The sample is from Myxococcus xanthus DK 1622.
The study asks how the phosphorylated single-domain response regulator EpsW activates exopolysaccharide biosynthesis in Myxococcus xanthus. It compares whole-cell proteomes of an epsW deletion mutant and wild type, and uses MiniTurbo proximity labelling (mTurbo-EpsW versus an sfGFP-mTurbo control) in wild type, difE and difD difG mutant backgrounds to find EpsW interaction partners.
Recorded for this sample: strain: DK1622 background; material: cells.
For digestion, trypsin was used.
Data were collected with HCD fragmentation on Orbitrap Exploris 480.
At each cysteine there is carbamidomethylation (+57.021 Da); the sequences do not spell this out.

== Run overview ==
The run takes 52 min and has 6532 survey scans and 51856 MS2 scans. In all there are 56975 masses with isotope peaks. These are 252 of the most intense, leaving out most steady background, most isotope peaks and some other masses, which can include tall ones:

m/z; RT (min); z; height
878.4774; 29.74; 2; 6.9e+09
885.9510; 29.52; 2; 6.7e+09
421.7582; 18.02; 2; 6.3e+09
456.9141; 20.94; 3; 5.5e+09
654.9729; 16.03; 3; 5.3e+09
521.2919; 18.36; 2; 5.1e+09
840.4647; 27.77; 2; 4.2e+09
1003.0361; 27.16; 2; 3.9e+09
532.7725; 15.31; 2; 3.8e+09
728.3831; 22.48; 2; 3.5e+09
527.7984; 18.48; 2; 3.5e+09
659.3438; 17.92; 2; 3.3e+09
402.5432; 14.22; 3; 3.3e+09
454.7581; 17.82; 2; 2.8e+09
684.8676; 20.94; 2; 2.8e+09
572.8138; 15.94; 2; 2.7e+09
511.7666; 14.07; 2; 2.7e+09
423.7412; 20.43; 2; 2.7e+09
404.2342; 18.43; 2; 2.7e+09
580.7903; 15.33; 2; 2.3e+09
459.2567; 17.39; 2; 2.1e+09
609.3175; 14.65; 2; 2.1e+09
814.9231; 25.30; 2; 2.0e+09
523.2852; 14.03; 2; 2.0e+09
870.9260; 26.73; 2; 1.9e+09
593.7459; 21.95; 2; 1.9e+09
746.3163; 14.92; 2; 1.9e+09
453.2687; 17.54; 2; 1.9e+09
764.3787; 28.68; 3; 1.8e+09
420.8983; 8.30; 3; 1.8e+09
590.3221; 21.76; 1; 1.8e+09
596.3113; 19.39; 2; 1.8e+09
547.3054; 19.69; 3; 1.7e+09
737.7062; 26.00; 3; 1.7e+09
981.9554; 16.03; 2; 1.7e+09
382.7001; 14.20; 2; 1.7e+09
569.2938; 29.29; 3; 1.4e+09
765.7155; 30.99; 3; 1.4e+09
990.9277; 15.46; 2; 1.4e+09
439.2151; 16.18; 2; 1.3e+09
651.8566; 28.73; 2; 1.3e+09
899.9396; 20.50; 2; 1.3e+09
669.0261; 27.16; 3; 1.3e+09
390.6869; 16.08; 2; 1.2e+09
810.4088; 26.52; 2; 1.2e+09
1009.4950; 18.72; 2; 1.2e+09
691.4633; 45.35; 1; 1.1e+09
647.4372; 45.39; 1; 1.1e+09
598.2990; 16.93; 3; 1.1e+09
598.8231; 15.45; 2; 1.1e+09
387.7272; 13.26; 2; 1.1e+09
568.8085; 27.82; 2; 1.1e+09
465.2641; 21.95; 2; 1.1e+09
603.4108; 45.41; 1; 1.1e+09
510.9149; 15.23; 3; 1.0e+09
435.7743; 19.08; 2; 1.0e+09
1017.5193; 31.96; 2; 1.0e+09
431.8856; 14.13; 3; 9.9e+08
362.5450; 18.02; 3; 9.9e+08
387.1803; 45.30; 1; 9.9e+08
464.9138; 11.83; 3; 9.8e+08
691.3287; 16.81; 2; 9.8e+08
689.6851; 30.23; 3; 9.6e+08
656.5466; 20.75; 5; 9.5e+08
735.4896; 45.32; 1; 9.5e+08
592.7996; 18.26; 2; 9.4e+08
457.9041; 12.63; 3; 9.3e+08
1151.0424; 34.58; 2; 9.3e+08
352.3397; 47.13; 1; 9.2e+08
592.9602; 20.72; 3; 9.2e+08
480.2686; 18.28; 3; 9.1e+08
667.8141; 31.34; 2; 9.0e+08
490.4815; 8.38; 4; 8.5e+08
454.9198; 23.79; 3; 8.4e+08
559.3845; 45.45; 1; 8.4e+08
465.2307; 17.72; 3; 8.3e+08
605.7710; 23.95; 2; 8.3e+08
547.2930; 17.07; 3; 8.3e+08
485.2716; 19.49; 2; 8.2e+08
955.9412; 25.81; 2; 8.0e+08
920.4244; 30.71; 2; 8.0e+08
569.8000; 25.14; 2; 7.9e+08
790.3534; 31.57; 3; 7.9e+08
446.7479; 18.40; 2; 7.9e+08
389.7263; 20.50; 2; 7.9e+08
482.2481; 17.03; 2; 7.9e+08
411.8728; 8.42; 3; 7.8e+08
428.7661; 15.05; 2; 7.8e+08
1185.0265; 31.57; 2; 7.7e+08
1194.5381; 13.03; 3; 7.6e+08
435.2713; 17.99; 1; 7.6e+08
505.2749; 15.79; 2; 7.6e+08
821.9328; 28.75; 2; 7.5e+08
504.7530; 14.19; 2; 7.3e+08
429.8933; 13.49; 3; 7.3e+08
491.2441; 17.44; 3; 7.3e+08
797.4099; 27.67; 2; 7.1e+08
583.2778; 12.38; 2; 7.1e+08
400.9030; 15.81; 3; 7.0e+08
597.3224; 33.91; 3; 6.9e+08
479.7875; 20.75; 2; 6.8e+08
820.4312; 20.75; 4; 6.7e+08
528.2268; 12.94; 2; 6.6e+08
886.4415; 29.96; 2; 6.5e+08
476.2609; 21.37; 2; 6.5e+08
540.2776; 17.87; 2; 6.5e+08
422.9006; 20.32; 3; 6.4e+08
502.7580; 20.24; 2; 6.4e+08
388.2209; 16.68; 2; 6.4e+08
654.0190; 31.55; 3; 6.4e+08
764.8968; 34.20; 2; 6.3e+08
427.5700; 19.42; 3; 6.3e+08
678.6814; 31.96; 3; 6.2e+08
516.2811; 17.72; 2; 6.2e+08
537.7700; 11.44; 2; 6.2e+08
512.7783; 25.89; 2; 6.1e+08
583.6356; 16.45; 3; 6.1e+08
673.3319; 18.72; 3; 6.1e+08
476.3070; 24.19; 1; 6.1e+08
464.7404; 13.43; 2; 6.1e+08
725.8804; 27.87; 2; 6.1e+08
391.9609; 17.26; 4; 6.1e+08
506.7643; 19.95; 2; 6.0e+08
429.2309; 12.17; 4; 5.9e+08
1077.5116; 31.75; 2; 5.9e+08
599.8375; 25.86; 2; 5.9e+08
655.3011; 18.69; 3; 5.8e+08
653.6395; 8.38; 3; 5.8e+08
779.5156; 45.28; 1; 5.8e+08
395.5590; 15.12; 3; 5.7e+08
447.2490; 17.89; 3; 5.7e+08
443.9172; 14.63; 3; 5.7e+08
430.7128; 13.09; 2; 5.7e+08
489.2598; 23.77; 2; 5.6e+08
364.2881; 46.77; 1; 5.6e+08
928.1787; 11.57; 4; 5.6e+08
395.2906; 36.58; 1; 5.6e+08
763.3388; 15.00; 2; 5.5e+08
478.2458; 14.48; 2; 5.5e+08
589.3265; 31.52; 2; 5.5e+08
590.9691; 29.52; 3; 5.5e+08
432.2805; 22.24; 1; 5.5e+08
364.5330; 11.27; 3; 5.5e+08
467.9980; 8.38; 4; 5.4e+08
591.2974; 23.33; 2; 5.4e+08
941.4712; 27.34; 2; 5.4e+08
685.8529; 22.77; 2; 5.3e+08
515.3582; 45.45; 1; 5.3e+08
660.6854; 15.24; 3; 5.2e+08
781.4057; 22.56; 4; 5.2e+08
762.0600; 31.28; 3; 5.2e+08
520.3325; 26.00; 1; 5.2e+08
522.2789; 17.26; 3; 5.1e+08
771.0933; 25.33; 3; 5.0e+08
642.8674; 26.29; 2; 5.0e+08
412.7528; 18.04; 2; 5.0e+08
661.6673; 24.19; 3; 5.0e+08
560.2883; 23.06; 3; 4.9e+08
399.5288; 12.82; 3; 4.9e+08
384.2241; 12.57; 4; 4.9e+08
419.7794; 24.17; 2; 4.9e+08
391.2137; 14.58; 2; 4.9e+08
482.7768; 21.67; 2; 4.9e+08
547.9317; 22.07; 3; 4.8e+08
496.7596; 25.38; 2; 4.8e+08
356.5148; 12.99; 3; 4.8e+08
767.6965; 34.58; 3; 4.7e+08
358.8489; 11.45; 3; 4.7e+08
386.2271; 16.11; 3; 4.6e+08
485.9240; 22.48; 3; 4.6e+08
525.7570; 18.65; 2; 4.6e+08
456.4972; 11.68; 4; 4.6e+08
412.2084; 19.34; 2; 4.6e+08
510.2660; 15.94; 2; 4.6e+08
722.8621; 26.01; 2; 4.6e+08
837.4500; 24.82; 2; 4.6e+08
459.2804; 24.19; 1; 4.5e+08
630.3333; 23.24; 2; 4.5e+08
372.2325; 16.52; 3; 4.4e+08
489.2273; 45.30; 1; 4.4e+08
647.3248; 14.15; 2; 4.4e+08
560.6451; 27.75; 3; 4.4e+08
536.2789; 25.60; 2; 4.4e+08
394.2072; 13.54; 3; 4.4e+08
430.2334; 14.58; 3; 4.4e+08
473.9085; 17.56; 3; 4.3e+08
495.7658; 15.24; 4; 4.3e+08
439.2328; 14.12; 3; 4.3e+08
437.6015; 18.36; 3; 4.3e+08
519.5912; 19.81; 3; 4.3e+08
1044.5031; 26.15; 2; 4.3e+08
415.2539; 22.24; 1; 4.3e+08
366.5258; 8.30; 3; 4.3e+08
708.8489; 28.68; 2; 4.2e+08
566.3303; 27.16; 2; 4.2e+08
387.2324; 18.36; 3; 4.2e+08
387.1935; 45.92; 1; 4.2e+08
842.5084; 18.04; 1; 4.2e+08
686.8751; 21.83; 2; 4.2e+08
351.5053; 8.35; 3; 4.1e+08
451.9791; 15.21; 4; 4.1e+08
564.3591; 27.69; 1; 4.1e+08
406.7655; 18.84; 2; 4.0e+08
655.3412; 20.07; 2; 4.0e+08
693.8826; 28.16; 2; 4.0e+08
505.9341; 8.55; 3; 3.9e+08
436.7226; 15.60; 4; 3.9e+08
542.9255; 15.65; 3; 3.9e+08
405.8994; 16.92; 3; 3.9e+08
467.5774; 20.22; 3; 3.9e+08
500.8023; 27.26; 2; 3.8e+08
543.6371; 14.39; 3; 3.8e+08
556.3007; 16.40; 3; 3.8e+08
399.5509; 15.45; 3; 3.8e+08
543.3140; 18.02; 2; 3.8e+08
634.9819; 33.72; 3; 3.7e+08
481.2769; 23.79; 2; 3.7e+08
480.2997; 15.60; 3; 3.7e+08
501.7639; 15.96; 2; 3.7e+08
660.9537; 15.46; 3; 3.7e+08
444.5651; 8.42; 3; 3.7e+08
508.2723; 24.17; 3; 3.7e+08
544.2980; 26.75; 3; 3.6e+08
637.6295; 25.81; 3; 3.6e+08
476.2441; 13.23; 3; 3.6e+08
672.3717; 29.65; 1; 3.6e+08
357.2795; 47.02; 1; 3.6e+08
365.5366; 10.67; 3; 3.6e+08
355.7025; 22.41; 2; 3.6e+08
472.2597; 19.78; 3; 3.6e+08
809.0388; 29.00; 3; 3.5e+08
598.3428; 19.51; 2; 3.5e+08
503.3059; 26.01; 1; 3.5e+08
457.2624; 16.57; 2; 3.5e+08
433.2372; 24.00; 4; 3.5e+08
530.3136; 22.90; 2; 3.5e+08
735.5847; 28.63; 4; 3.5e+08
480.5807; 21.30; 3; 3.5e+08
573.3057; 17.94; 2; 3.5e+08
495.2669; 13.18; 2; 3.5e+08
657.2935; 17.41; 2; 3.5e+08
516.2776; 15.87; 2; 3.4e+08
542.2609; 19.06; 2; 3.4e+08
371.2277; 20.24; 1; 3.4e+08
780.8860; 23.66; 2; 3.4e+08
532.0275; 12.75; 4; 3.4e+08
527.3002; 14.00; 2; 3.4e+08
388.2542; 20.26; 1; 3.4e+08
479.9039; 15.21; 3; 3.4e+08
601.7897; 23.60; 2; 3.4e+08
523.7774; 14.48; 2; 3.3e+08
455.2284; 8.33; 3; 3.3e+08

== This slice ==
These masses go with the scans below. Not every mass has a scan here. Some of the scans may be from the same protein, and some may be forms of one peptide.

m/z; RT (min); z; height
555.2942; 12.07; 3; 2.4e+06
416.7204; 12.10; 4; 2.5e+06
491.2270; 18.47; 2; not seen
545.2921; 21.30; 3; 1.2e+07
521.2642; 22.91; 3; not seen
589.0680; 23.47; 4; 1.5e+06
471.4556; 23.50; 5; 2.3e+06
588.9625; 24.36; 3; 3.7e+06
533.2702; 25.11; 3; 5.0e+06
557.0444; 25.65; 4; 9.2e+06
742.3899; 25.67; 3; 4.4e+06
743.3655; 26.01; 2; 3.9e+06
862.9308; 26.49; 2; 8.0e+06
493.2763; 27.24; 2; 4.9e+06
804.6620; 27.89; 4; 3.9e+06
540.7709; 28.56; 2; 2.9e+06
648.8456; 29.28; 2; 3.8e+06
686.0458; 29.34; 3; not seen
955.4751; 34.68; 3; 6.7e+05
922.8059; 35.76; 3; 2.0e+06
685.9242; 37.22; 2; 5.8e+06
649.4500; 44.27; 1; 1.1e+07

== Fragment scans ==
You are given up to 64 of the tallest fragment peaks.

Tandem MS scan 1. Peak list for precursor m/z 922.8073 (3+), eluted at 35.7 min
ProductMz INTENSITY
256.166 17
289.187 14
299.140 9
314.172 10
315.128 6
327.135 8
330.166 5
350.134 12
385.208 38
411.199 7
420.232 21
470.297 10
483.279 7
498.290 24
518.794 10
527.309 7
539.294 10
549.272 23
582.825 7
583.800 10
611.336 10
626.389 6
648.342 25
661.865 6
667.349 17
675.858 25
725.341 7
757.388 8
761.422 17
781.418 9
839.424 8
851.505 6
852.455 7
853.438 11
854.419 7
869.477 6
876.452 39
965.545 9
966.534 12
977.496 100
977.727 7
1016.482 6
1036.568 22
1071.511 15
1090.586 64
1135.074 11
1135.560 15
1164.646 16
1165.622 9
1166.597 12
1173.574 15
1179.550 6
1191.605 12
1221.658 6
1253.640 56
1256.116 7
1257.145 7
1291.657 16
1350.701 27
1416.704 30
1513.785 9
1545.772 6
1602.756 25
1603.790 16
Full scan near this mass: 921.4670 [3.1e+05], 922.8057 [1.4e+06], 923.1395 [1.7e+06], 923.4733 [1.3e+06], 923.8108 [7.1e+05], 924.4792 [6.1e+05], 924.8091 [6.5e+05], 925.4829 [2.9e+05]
Matched peaks: y3 +AAK (289.187), y4 +M (420.232), y5 +E (549.272), y6 +V (648.342), y7 +L (761.422), y8 +D (876.452), y9 +T (977.496), y10 +L (1090.586), y11 +Y (1253.640), y12 +Y (1416.704), y13 +E (1545.772), y14 +G (1602.756), y20++ (1135.074), y21++ +I (1191.605), y22++ +E (1256.116), y23++ +A (1291.657), b3 +ALA (256.166), b4 +E (385.208), b5 +I (498.290), b6 +K (626.389), b8 +PQ (851.505), b9 +N (965.545), b9++ (483.279), b10 +A (1036.568), b10++ (518.794), b11 +Q (1164.646), b11++ (582.825), b12 +G (1221.658), b12++ (611.336), b13 +E (1350.701), b13++ (675.858), b14 +Y (1513.785), b14++ (757.388), b13-NH3++ (667.349), a5 (470.297), internal YY-CO (299.140), internal LAE (314.172), internal QGE (315.128), internal YY (327.135), internal LTD (330.166), internal GEY (350.134), internal PQNA (411.199)
ID: ALAEIKPQNAQGEYYLTDLVEMAAK
Estimated probability: 99%
Runners-up: nothing close

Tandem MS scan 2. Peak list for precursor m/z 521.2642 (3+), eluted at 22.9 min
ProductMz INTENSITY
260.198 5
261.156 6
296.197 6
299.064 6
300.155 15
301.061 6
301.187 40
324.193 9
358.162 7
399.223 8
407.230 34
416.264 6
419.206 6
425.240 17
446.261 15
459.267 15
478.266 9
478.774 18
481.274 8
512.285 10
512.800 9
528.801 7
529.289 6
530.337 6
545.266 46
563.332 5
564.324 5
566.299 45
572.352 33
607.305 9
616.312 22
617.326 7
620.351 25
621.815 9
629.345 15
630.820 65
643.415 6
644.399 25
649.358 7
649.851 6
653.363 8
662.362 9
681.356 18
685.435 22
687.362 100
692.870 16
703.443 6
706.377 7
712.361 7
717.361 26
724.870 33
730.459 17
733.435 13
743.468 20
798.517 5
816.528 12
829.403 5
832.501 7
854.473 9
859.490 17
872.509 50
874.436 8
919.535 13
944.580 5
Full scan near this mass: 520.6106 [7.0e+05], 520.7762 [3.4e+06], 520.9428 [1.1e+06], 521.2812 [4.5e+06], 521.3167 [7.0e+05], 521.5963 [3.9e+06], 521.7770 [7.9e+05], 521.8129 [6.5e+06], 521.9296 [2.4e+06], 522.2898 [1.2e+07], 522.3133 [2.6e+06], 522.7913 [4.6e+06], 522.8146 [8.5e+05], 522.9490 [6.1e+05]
Matched peaks: y5 (662.362), y7 +PD (874.436), y9++ +TR (566.299), y10++ +E (630.820), y11++ +L (687.362), y10-H2O++ (621.815)
ID: GMLETRPDWTISR
Estimated probability: 90%
Runners-up: nothing close
Likely interfering peptide: AVEVVVGELK, 2+, precursor 521.81. Ions: y2 (260.198), b3 (300.155), b4 (399.223), y4 (446.261), y6 (644.399), y7 (743.468), y8 (872.509)

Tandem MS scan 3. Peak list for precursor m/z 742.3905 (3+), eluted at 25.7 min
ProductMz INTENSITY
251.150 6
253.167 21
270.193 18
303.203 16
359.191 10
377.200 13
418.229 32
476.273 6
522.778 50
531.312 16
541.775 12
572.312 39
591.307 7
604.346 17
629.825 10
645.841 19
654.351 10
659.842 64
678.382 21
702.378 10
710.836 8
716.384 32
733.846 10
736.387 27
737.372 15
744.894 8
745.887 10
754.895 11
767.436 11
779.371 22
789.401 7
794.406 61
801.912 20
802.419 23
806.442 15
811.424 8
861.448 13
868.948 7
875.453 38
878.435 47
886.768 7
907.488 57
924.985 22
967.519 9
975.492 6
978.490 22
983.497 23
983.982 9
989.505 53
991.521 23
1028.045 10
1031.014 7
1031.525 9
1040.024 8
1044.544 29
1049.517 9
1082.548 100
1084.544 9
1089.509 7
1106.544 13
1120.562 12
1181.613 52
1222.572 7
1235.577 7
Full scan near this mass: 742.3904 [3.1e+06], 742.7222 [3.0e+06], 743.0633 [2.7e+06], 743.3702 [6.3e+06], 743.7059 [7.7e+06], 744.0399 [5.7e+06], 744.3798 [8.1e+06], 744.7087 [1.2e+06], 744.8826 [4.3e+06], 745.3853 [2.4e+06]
Matched peaks: y3 +ETK (377.200), y4 +V (476.273), y6 +NF (737.372), y7 +G (794.406), y8 +L (907.488), y9 +H (1044.544), y9++ (522.778), y10++ +V (572.312), y11++ +D (629.825), y18++ (978.490), b2 +LR (270.193), b6 (654.351), b7 +L (767.436), b9 +AE (967.519), b10 +D (1082.548), b10++ (541.775), b11 +V (1181.613), b11++ (591.307), b12++ +H (659.842), b13++ +L (716.384), b14++ +G (744.894), b15++ +N (801.912), b16++ +F (875.453), b17++ +V (924.985), b18++ +E (989.505), b19++ +T (1040.024), y3-H2O (359.191), b2-NH3 (253.167), b19-H2O++ (1031.014), b19-NH3++ (1031.525), precursor-H2O+++ (736.387), internal HL (251.150), b15++ 13C (802.419)
ID: LRPGTELAEDVHLGNFVETK
Estimated probability: 99%
Runners-up: nothing close

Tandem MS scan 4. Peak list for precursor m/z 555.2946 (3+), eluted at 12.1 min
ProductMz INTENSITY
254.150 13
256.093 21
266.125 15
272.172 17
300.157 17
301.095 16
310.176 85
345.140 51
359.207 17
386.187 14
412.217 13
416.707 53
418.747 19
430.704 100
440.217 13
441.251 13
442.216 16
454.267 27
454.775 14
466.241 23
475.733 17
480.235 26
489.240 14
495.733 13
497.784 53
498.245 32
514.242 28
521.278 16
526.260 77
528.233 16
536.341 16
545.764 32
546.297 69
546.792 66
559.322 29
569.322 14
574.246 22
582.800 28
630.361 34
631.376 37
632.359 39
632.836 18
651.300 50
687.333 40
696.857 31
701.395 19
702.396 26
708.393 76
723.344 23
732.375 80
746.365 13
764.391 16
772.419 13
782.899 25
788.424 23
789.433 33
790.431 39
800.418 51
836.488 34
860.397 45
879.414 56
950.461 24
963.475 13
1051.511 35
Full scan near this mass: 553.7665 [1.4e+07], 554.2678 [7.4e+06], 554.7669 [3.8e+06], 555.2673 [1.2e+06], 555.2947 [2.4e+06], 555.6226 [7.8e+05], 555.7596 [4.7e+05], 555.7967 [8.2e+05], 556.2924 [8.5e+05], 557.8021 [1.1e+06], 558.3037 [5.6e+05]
Matched peaks: y2 +PR (272.172), y6 (746.365), y7++ +H (442.216), y9 +PA (1051.511), y9++ (526.260), y10++ +L (582.800), y13++ +AEV (732.375), y14++ +T (782.899), b13++ (696.857), b3-H2O (254.150)
ID: VTAEVLPAHGEKCPR
Estimated probability: 90%
Runners-up: nothing close

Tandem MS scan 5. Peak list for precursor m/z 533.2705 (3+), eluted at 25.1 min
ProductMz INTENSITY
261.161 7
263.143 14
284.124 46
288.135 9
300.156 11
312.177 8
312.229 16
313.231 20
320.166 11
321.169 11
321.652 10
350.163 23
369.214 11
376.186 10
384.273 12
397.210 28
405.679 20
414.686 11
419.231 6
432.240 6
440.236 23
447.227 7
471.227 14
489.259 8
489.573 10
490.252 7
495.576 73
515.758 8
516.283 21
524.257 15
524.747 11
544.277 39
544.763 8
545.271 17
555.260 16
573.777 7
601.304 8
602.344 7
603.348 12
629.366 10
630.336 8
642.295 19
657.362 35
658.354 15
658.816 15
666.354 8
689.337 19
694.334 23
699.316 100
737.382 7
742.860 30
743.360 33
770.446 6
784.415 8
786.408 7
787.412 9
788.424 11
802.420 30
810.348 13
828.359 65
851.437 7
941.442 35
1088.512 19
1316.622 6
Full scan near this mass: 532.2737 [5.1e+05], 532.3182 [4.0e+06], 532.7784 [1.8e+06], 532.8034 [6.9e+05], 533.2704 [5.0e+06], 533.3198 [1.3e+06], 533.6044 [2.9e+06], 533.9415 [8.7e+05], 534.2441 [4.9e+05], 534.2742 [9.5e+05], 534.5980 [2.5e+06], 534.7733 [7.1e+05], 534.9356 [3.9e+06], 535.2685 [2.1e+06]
Matched peaks: y2 +HR (312.177), y3 +Q (440.236), y4 +D (555.260), y5 +S (642.295), y5++ (321.652), y6 +G (699.316), y6++ (350.163), y7 +E (828.359), y7++ (414.686), y8 +L (941.442), y8++ (471.227), y9 +F (1088.512), y9++ (544.763), y10++ +L (601.304), y11 +D (1316.622), y11++ (658.816), y12++ +A (694.334), y13++ +P (742.860), y13+++ (495.576), b4 (397.210), b6 +LF (657.362), b7 +L (770.446), y7-H2O (810.348), y7-H2O++ (405.679), a4 (369.214), a6 (629.366), internal LF (261.161), internal PAD (284.124), internal ADL (300.156), internal DLF (376.186), internal ADLF (447.227), internal PADLF (544.277), y13++ 13C (743.360)
ID: IPADLFLEGSDQHR
Estimated probability: 99%
Runners-up: nothing close

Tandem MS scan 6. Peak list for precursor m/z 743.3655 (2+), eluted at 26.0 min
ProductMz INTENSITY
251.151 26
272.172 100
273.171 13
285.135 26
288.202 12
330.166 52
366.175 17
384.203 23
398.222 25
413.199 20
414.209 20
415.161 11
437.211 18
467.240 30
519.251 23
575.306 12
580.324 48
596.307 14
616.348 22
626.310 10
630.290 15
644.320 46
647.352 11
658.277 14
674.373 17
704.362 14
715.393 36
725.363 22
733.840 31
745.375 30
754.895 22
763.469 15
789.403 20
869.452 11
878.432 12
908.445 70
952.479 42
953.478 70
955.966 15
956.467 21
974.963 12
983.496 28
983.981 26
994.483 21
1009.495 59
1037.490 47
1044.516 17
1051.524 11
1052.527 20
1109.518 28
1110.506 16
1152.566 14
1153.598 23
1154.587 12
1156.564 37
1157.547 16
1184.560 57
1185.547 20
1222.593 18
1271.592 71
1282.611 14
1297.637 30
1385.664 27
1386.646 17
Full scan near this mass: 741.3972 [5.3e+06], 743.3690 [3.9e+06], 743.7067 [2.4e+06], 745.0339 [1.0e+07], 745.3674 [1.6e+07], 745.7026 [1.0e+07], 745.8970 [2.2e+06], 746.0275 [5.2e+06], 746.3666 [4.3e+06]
Matched peaks: y2 +IR (288.202), y5 +AQE (616.348), y7 +YE (908.445), y8 +T (1009.495), y9 +F (1156.564), y10 +D (1271.592), b3 +TLD (330.166)
ID: TLDFTYEAQEIR
Estimated probability: 99%
Runners-up: nothing close

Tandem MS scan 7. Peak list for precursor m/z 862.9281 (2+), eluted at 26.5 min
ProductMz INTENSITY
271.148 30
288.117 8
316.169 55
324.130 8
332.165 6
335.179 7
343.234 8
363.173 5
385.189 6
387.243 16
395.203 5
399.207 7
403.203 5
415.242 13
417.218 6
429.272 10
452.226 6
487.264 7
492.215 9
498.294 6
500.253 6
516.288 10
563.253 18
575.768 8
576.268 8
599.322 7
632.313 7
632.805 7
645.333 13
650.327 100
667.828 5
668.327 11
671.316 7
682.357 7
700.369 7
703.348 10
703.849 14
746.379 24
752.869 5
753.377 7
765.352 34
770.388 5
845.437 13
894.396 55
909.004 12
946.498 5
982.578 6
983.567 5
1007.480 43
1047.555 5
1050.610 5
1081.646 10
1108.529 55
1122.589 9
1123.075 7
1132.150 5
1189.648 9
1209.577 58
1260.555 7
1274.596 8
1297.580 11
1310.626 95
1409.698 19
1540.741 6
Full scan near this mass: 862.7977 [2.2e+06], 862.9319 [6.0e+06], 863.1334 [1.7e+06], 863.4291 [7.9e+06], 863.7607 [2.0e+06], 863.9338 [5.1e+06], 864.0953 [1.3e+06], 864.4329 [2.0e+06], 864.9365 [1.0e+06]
Matched peaks: y3 +YGR (395.203), y4 +G (452.226), y6 +PT (650.327), y7 +D (765.352), y8 +E (894.396), y9 +L (1007.480), y10 +T (1108.529), y11 +T (1209.577), y12 +T (1310.626), y13 +V (1409.698), y14 +M (1540.741), b3 +LAM (316.169), b4 +V (415.242), b5 +T (516.288), y6-H2O (632.313), b6-H2O (599.322), b7-H2O (700.369), a4 (387.243), internal MVT (332.165), internal AMVT (403.203)
ID: LAMVTTTLEDPTGYGR
Estimated probability: 99%
Runners-up: nothing close
Likely interfering peptide: AHDYALVHQDIAAVVEASRPVPVK, 3+, precursor 862.47. Ions: b3 (324.130), y3 (343.234), b6 (671.316), b7 (770.388)

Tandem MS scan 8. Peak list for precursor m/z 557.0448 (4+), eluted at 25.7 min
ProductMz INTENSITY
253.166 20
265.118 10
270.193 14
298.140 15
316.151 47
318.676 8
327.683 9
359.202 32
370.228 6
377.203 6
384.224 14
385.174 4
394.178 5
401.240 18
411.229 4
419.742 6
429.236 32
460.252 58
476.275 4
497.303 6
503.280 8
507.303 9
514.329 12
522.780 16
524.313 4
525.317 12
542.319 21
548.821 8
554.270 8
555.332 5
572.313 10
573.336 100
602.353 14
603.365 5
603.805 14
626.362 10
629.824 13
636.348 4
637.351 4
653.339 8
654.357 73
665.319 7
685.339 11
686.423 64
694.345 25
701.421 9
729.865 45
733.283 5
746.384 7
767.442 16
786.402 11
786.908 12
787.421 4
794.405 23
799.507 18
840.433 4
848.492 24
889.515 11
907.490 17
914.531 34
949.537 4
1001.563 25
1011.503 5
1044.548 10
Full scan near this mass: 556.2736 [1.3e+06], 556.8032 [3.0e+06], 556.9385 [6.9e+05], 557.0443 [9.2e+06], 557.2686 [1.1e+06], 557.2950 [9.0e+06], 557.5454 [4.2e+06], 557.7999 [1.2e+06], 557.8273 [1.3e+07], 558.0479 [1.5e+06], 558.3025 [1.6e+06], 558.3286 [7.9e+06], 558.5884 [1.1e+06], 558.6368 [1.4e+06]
The same neutral mass as scan 3, at another charge and at about the same time. The peaks in common include that scan's y3, y4, y7, y8, y9, y9++, y10++ and y11++.
Matched peaks: y3 +ETK (377.203), y4 +V (476.275), y7 +GNF (794.405), y8 +L (907.490), y9 +H (1044.548), y9++ (522.780), y10++ +V (572.313), y11++ +D (629.824), y12++ +E (694.345), y13++ +A (729.865), y14++ +L (786.402), b2 +LR (270.193), b5 +PGT (525.317), b6 +E (654.357), b6++ (327.683), b7 +L (767.442), b7++ (384.224), b8++ +A (419.742), y12-H2O++ (685.339), b2-NH3 (253.166), b5-H2O (507.303), b6-H2O (636.348), b6-H2O++ (318.676), b8-NH3++ (411.229), a6 (626.362), internal PGTE (385.174), y14++ 13C (786.908)
ID: LRPGTELAEDVHLGNFVETK
Estimated probability: 99%
Runners-up: nothing close
Likely interfering peptide: LSDLLLTPSR, 2+, precursor 557.83. Ions: b3 (316.151), y3 (359.202), b4 (429.236), y4 (460.252), b5 (542.319), y5 (573.336), y6 (686.423), y7 (799.507), y8 (914.531), y9 (1001.563)

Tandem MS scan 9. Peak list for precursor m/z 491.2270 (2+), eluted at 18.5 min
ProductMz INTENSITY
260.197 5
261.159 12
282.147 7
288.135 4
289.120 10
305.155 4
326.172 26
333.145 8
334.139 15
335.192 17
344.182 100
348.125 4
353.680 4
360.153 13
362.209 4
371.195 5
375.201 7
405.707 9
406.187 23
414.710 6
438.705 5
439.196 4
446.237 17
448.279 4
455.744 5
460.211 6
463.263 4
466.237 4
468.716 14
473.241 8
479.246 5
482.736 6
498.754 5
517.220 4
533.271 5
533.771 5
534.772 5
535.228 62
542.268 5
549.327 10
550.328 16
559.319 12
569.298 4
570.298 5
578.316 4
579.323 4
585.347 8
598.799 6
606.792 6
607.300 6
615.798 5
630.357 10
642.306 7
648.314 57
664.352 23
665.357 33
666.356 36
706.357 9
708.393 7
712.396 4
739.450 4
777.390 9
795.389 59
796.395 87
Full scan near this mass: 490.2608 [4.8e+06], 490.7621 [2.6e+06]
Matched peaks: y3 +ACR (406.187), y4 +E (535.228), y5 +L (648.314), y6 +F (795.389), b3 +DAF (334.139), y4-H2O (517.220)
ID: DAFLEACR
Estimated probability: 99%
Runners-up: nothing close

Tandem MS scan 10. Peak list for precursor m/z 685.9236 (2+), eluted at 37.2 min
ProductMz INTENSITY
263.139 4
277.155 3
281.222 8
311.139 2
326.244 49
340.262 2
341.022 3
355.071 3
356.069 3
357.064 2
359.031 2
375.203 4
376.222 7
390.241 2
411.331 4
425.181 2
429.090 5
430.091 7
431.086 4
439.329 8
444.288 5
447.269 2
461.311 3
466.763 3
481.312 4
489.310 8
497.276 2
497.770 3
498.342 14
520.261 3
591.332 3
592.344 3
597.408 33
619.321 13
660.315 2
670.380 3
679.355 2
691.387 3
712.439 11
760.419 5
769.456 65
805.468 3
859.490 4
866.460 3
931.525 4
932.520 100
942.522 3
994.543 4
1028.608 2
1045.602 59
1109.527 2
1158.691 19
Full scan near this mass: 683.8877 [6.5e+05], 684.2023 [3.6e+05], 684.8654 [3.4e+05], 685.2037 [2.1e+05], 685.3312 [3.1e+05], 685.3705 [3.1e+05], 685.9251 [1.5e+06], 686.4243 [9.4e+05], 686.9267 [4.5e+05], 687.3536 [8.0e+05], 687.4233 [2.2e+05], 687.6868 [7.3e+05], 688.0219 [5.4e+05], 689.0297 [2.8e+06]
Matched peaks: y4 (498.342), y5 +V (597.408), y6 +D (712.439), y7 +G (769.456), y8 +Y (932.520), y8++ (466.763), y9 +L (1045.602), y10 +I (1158.691), b3 +VLI (326.244), b4 +L (439.329), y4-NH3 (481.312), a4 (411.331), internal LY (277.155), internal LIL (340.262), internal ILY (390.241)
ID: VLILYGDVPLLR
Estimated probability: 99%
Runners-up: nothing close

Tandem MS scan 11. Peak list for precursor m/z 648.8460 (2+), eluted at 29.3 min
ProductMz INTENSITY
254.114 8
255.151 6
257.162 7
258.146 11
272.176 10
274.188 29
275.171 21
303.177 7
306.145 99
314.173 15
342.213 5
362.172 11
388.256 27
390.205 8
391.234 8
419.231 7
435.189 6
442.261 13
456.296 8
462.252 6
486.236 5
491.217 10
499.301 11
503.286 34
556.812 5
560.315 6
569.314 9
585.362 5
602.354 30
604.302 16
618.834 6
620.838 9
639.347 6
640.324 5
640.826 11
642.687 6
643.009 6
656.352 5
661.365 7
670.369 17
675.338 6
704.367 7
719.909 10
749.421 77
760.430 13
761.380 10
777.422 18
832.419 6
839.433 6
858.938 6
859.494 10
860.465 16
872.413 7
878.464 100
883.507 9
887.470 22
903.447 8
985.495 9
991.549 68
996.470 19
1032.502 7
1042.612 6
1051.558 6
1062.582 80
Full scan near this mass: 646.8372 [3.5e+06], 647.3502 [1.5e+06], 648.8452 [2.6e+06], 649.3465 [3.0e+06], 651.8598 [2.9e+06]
Matched peaks: y2 +QK (275.171), y3 +I (388.256), y4 +D (503.286), y5 +V (602.354), y6 +F (749.421), y7 +E (878.464), y8 +L (991.549), y9 +A (1062.582), b3 +AYA (306.145), b4 +L (419.231), y2-H2O (257.162), y2-NH3 (258.146), a4 (391.234), internal ALE (314.173), internal FVD (362.172), internal LEF (390.205), internal EFVD (491.217)
ID: AYALEFVDIQK
Estimated probability: 99%
Runners-up: nothing close

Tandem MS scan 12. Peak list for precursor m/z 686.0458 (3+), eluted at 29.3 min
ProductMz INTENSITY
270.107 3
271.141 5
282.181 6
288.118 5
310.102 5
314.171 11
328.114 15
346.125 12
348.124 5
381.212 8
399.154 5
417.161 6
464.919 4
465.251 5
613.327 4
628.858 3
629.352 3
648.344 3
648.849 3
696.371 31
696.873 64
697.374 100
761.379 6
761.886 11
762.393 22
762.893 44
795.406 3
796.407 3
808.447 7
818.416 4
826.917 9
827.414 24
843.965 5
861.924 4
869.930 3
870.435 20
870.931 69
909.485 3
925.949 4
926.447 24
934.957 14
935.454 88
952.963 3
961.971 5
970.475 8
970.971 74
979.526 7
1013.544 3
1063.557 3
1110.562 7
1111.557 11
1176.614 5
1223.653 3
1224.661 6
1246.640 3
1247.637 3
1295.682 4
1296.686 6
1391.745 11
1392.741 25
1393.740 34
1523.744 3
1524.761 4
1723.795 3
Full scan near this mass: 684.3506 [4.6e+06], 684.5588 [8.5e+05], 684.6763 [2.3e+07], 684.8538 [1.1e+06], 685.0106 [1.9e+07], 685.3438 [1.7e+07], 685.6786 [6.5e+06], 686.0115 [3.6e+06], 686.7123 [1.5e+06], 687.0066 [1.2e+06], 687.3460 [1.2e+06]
Matched peaks: y9 (1063.557), y14++ (808.447), y15++ +A (843.965), b3 +GNV (271.141), y11-H2O++ (629.352), b15-NH3++ (762.393), b16-NH3++ (826.917)
ID: GNVVAPDKVIQQYGAEVLR
Estimated probability: 90%
Runners-up: nothing close

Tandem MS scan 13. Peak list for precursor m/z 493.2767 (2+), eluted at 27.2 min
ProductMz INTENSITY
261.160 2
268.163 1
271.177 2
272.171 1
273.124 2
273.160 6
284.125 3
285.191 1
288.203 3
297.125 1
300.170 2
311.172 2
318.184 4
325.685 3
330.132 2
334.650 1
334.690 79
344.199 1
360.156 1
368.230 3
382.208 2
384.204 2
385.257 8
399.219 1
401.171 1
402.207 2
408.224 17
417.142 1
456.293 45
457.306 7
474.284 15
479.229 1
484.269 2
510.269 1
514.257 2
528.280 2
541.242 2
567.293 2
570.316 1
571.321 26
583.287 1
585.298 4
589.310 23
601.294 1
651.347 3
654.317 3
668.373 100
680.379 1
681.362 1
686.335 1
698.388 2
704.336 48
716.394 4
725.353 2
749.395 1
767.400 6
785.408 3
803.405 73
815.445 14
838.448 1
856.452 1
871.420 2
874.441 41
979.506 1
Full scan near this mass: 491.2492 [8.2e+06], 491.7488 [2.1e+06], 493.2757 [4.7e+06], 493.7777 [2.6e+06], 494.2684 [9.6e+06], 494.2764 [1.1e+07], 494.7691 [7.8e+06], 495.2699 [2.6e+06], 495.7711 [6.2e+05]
Matched peaks: y2 +LR (288.203), y3 +P (385.257), y4 +A (456.293), y5 +D (571.321), y6 +P (668.373), y6++ (334.690), y7 +F (815.445), y7++ (408.224), b3 +GLF (318.184), b6 +PDA (601.294), y2-NH3 (271.177), y3-NH3 (368.230), y6-NH3 (651.347), y6-H2O++ (325.685), y7-H2O++ (399.219), b3-H2O (300.170), b6-H2O (583.287), precursor-H2O++ (484.269), internal LF (261.160), internal PDA (284.125), internal FPD (360.156)
ID: GLFPDAPLR
Estimated probability: 99%
Runners-up: nothing close
Likely interfering peptide: LAVDDWIR, 2+, precursor 494.26. Ions: y3 (474.284), y4 (589.310), y5 (704.336), y6 (803.405), y7 (874.441)

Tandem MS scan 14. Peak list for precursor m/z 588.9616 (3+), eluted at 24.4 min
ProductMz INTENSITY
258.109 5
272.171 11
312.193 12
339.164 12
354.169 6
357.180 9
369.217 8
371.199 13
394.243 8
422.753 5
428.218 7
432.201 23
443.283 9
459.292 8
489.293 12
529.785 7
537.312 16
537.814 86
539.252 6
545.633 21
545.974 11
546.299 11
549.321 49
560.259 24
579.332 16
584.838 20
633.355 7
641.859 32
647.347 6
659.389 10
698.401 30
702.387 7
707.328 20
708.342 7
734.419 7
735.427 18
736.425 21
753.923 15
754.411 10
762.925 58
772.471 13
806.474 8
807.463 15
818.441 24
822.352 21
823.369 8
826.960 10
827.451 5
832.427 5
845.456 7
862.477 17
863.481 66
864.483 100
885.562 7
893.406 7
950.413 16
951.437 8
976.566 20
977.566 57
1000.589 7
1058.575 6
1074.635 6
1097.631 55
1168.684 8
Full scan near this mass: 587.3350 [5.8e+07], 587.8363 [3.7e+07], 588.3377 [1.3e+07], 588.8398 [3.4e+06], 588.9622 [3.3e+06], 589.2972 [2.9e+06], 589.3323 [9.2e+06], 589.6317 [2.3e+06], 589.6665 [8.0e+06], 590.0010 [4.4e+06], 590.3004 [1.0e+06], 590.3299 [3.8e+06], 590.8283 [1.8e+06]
Matched peaks: y2 +PR (272.171), y3 +C (432.201), y4 +Q (560.259), y5 +F (707.328), y5++ (354.169), y6 +D (822.352), y7 +A (893.406), y8 +G (950.413), y14++ (832.427), b6 (702.387), b10++ (529.785), b5-H2O (537.312)
ID: TPVKEFLGADFQCPR
Estimated probability: 90%
Runners-up: nothing close

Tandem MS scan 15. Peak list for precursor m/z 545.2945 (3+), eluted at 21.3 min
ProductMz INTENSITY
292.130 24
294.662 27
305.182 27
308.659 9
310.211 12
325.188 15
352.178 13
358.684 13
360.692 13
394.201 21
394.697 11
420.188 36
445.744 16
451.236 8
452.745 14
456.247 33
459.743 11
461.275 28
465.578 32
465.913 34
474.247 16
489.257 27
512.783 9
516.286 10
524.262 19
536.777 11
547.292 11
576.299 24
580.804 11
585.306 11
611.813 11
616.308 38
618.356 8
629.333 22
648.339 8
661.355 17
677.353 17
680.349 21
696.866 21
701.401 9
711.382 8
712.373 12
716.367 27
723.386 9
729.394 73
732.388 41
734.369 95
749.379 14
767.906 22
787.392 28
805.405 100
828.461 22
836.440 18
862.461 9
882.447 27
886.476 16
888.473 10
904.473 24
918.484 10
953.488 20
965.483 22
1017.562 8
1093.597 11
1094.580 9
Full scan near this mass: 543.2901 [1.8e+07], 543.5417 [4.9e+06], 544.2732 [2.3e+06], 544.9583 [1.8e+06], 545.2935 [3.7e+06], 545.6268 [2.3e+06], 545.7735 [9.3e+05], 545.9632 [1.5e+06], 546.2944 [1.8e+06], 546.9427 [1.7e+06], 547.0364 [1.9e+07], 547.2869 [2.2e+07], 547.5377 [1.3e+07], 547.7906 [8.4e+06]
Matched peaks: y3 +WYR (524.262), y5 +GV (680.349), y7 +GV (836.440), y8 +E (965.483), y9++ +K (547.292), y10++ +E (611.813), y11++ +V (661.355), y12++ +A (696.866), y13++ +A (732.388), y14++ +A (767.906), y8-H2O++ (474.247), y13-H2O++ (723.386)
ID: VAAAVEKEGVGVWYR
Estimated probability: 99%
Runners-up: nothing close

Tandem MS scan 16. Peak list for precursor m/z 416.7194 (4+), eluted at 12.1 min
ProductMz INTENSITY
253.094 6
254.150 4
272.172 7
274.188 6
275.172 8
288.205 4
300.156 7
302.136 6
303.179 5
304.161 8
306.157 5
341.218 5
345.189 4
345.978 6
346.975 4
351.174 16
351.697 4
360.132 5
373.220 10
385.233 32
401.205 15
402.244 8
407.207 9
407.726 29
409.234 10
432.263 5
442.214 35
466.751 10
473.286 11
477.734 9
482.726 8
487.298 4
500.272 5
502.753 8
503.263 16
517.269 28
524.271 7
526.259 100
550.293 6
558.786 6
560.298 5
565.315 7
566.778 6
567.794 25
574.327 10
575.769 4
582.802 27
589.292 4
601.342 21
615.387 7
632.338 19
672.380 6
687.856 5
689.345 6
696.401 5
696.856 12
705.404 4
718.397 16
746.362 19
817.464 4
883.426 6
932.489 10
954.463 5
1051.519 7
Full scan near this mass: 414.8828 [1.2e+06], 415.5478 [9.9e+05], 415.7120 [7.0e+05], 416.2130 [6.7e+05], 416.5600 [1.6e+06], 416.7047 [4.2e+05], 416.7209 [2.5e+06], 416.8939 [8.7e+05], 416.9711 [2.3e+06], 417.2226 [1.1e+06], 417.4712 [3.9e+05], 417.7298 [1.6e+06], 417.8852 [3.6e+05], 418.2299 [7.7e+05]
Same neutral mass as scan 4, in a different charge state and at about the same time. Shared peaks include scan 4's b13++, y2, y6, y7++, y9, y9++ and y10++.
Matched peaks: y2 +PR (272.172), y4 +KC (560.298), y5 +E (689.345), y6 +G (746.362), y7 +H (883.426), y7++ (442.214), y8 +A (954.463), y8++ (477.734), y9 +P (1051.519), y9++ (526.259), y9+++ (351.174), y10++ +L (582.802), y11++ +V (632.338), b4 (401.205), b5 +V (500.272), b13++ (696.856), b3-H2O (254.150), b13-H2O++ (687.856), internal AEV (300.156), internal TAE (302.136), internal PAH (306.157)
ID: VTAEVLPAHGEKCPR
Estimated probability: 99%
Runners-up: nothing close
Likely interfering peptide: ITTDVSKPMAGK, 3+, precursor 416.56. Ions: y3 (275.172), y5 (503.263), y7 (718.397), y8 (817.464), y9 (932.489)

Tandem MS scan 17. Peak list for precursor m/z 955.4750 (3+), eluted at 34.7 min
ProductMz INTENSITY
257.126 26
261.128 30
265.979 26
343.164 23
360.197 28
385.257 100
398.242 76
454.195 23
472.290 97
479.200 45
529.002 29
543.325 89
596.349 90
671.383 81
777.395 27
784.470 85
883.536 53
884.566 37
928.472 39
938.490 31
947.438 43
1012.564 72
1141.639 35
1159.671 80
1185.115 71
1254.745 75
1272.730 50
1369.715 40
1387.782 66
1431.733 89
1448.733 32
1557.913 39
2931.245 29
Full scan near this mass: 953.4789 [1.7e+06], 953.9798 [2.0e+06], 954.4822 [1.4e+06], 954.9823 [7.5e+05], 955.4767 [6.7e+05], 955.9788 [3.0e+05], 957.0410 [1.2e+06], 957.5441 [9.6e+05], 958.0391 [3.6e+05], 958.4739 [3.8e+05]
Matched peaks: no ion series assigned
ID: no confident match

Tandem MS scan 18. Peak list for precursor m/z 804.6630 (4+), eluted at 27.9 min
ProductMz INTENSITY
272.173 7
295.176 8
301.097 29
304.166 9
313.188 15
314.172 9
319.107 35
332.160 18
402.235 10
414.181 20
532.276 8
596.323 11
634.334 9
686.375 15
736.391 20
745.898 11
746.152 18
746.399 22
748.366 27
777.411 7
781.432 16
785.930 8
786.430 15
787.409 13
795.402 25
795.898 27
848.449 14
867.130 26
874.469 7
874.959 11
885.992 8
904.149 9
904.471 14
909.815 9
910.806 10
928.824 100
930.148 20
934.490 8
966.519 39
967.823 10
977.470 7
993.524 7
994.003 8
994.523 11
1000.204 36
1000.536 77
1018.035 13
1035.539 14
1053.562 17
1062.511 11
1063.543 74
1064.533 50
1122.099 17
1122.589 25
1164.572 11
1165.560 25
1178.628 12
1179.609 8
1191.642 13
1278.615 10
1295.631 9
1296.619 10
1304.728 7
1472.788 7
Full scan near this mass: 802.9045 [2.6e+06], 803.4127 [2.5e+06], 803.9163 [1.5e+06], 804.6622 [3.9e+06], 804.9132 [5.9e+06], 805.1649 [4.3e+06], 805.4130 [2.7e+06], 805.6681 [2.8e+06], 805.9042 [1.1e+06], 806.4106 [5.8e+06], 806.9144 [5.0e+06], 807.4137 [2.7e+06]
Matched peaks: y9 (1063.543), y9++ (532.276), y10 +K (1191.642), y10++ (596.323), y11 +I (1304.728), y14++ +GTV (781.432), y16++ +AD (874.469), y19++ +STV (1018.035), y20++ +A (1053.562), y21++ +H (1122.099), y22++ +L (1178.628), y25+++ +GSV (867.130), y26+++ +Q (909.815), y27+++ +G (928.824), y28+++ +I (966.519), y29+++ +T (1000.204), b3 +GCT (319.107), b3-H2O (301.097), b4-H2O (414.181), y29+++ 13C (1000.536)
ID: GCTIGQGSVLHASTVADGTVIKPYSVLEEAR
Estimated probability: 90%
Runners-up: nothing close

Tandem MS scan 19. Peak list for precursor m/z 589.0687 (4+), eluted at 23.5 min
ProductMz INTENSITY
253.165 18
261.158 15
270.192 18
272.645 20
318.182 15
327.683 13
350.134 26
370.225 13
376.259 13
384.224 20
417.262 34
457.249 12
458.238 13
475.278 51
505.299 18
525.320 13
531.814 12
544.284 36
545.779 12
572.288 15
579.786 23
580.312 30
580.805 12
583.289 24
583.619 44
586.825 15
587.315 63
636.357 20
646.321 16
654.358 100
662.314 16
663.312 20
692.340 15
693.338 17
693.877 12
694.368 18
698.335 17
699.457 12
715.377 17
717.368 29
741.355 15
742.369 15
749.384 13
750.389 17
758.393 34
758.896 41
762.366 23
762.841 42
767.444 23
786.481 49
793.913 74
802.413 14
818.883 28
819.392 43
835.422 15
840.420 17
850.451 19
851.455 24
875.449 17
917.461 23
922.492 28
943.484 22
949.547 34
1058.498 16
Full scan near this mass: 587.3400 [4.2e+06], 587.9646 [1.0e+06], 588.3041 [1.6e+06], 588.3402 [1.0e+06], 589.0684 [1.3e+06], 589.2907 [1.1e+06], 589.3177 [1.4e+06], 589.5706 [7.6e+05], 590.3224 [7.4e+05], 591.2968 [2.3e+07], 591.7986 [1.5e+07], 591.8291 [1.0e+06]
Against scan 8, the neutral mass is about 128.10 Da heavier. Shared peaks include that scan's b2, b5, b6, b6++, b7 and b7++. Shifted by that mass, divided by the ion's charge: that scan's y3 to 505.299 (y4 here), y7 to 922.492 (y8 here), y9++ to 586.825 (y10++ here), y10++ to 636.357 (y11++ here), y11++ to 693.877 (y12++ here).
Matched peaks: y3 +TKK (376.259), y4 +E (505.299), y8 (922.492), y10++ +HL (586.825), y11++ +V (636.357), y12++ +D (693.877), y13++ +E (758.393), y14++ +A (793.913), y15++ +L (850.451), b2 +LR (270.192), b5 +PGT (525.320), b6 +E (654.358), b6++ (327.683), b7 +L (767.444), b7++ (384.224), b16++ (875.449), y13-H2O++ (749.384), b2-NH3 (253.165), y13++ 13C (758.896)
ID: LRPGTELAEDVHLGNFVETKK
Estimated probability: 99%
Runners-up: nothing close

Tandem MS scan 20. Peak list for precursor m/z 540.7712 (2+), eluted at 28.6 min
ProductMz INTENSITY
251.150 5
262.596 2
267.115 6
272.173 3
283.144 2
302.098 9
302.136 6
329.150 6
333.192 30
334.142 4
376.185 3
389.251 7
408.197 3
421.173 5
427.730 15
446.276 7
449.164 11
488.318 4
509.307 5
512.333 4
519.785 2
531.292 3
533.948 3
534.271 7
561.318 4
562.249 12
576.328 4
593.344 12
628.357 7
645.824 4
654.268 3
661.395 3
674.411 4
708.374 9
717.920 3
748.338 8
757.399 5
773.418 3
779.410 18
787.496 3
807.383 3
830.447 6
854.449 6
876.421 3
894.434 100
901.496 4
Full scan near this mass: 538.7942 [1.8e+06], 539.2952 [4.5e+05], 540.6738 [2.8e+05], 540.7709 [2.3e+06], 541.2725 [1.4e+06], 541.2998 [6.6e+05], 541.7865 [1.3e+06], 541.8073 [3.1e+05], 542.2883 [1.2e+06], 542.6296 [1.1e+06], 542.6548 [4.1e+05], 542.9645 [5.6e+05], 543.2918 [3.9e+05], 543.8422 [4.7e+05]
Matched peaks: y2 +WK (333.192), y3 +L (446.276), y4 +F (593.344), y5 +D (708.374), y6 +A (779.410), y7 +D (894.434), b3 +SVD (302.136), y7-H2O (876.421), internal DAD (302.098), internal ADF (334.142), internal DFL (376.185), internal DADF (449.164)
ID: SVDADFLWK
Estimated probability: 99%
Runners-up: nothing close

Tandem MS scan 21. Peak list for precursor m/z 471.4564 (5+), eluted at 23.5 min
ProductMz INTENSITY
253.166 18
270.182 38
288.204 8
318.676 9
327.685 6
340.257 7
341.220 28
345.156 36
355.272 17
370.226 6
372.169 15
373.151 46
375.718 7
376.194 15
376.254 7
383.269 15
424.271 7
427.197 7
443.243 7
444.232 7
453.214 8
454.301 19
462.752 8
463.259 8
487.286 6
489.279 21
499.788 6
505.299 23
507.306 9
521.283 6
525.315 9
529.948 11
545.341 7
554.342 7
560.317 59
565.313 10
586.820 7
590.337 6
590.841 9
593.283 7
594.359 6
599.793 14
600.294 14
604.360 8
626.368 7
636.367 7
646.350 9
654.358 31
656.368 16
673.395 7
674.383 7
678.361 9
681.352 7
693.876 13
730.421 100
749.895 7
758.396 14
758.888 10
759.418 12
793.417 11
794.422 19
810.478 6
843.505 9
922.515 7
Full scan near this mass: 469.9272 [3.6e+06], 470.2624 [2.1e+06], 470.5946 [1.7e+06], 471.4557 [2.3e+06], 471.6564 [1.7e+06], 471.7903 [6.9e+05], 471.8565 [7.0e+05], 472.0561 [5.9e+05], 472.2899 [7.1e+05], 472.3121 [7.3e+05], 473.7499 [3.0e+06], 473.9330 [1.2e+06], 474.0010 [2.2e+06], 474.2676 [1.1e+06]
Same neutral mass as scan 19, at another charge and at about the same time. Recurring here: scan 19's b6, b6++, y3, y4, y10++, y11++, y12++ and y13++.
Matched peaks: y3 +TKK (376.254), y4 +E (505.299), y5 +V (604.360), y8 +GNF (922.515), y10++ +HL (586.820), y11++ +V (636.367), y12++ +D (693.876), y13++ +E (758.396), b4 (424.271), b5 +T (525.315), b6 +E (654.358), b6++ (327.685), y4-H2O (487.286), y13-NH3++ (749.895), b2-NH3 (253.166), b5-H2O (507.306), b6-H2O++ (318.676), b7-NH3++ (375.718), b15-NH3++ (793.417), a6 (626.368)
ID: LRPGTELAEDVHLGNFVETKK
Estimated probability: 99%
Runners-up: nothing close

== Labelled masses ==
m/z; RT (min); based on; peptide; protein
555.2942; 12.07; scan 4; VTAEVLPAHGEKCPR; ileS
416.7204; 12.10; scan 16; VTAEVLPAHGEKCPR; ileS
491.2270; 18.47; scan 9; DAFLEACR; ileS
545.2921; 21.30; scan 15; VAAAVEKEGVGVWYR; ileS
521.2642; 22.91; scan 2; GMLETRPDWTISR; ileS
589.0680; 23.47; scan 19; LRPGTELAEDVHLGNFVETKK; glmU
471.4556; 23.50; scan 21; LRPGTELAEDVHLGNFVETKK; glmU
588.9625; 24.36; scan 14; TPVKEFLGADFQCPR; ileS
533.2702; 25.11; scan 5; IPADLFLEGSDQHR; ileS
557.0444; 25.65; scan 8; LRPGTELAEDVHLGNFVETK; glmU
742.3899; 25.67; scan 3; LRPGTELAEDVHLGNFVETK; glmU
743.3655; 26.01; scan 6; TLDFTYEAQEIR; ileS
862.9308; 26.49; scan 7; LAMVTTTLEDPTGYGR; glmU
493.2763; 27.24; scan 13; GLFPDAPLR; glmU
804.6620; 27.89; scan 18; GCTIGQGSVLHASTVADGTVIKPYSVLEEAR; glmU
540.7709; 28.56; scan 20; SVDADFLWK; glmU
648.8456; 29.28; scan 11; AYALEFVDIQK; ileS
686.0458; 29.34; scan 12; GNVVAPDKVIQQYGAEVLR; ileS
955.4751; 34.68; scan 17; unassigned; -
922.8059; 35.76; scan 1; ALAEIKPQNAQGEYYLTDLVEMAAK; glmU
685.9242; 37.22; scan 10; VLILYGDVPLLR; glmU
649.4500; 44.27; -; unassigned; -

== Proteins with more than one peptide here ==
- Scans 1, 3, 7, 8, 10, 13, 18, 19, 20 and 21: 8 peptides of Bifunctional protein GlmU (glmU, Q1DCI1). These scans cover residues 66-74, 102-113, 131-146, 179-212, 292-322 and 335-355 of its 466 residues.
- Scans 2, 4, 5, 6, 9, 11, 12, 14, 15 and 16: 9 peptides of Isoleucine--tRNA ligase (ileS, Q1DFE1). These scans cover residues 130-148, 166-177, 489-501, 530-559, 592-605, 646-664 and 928-942 of its 966 residues.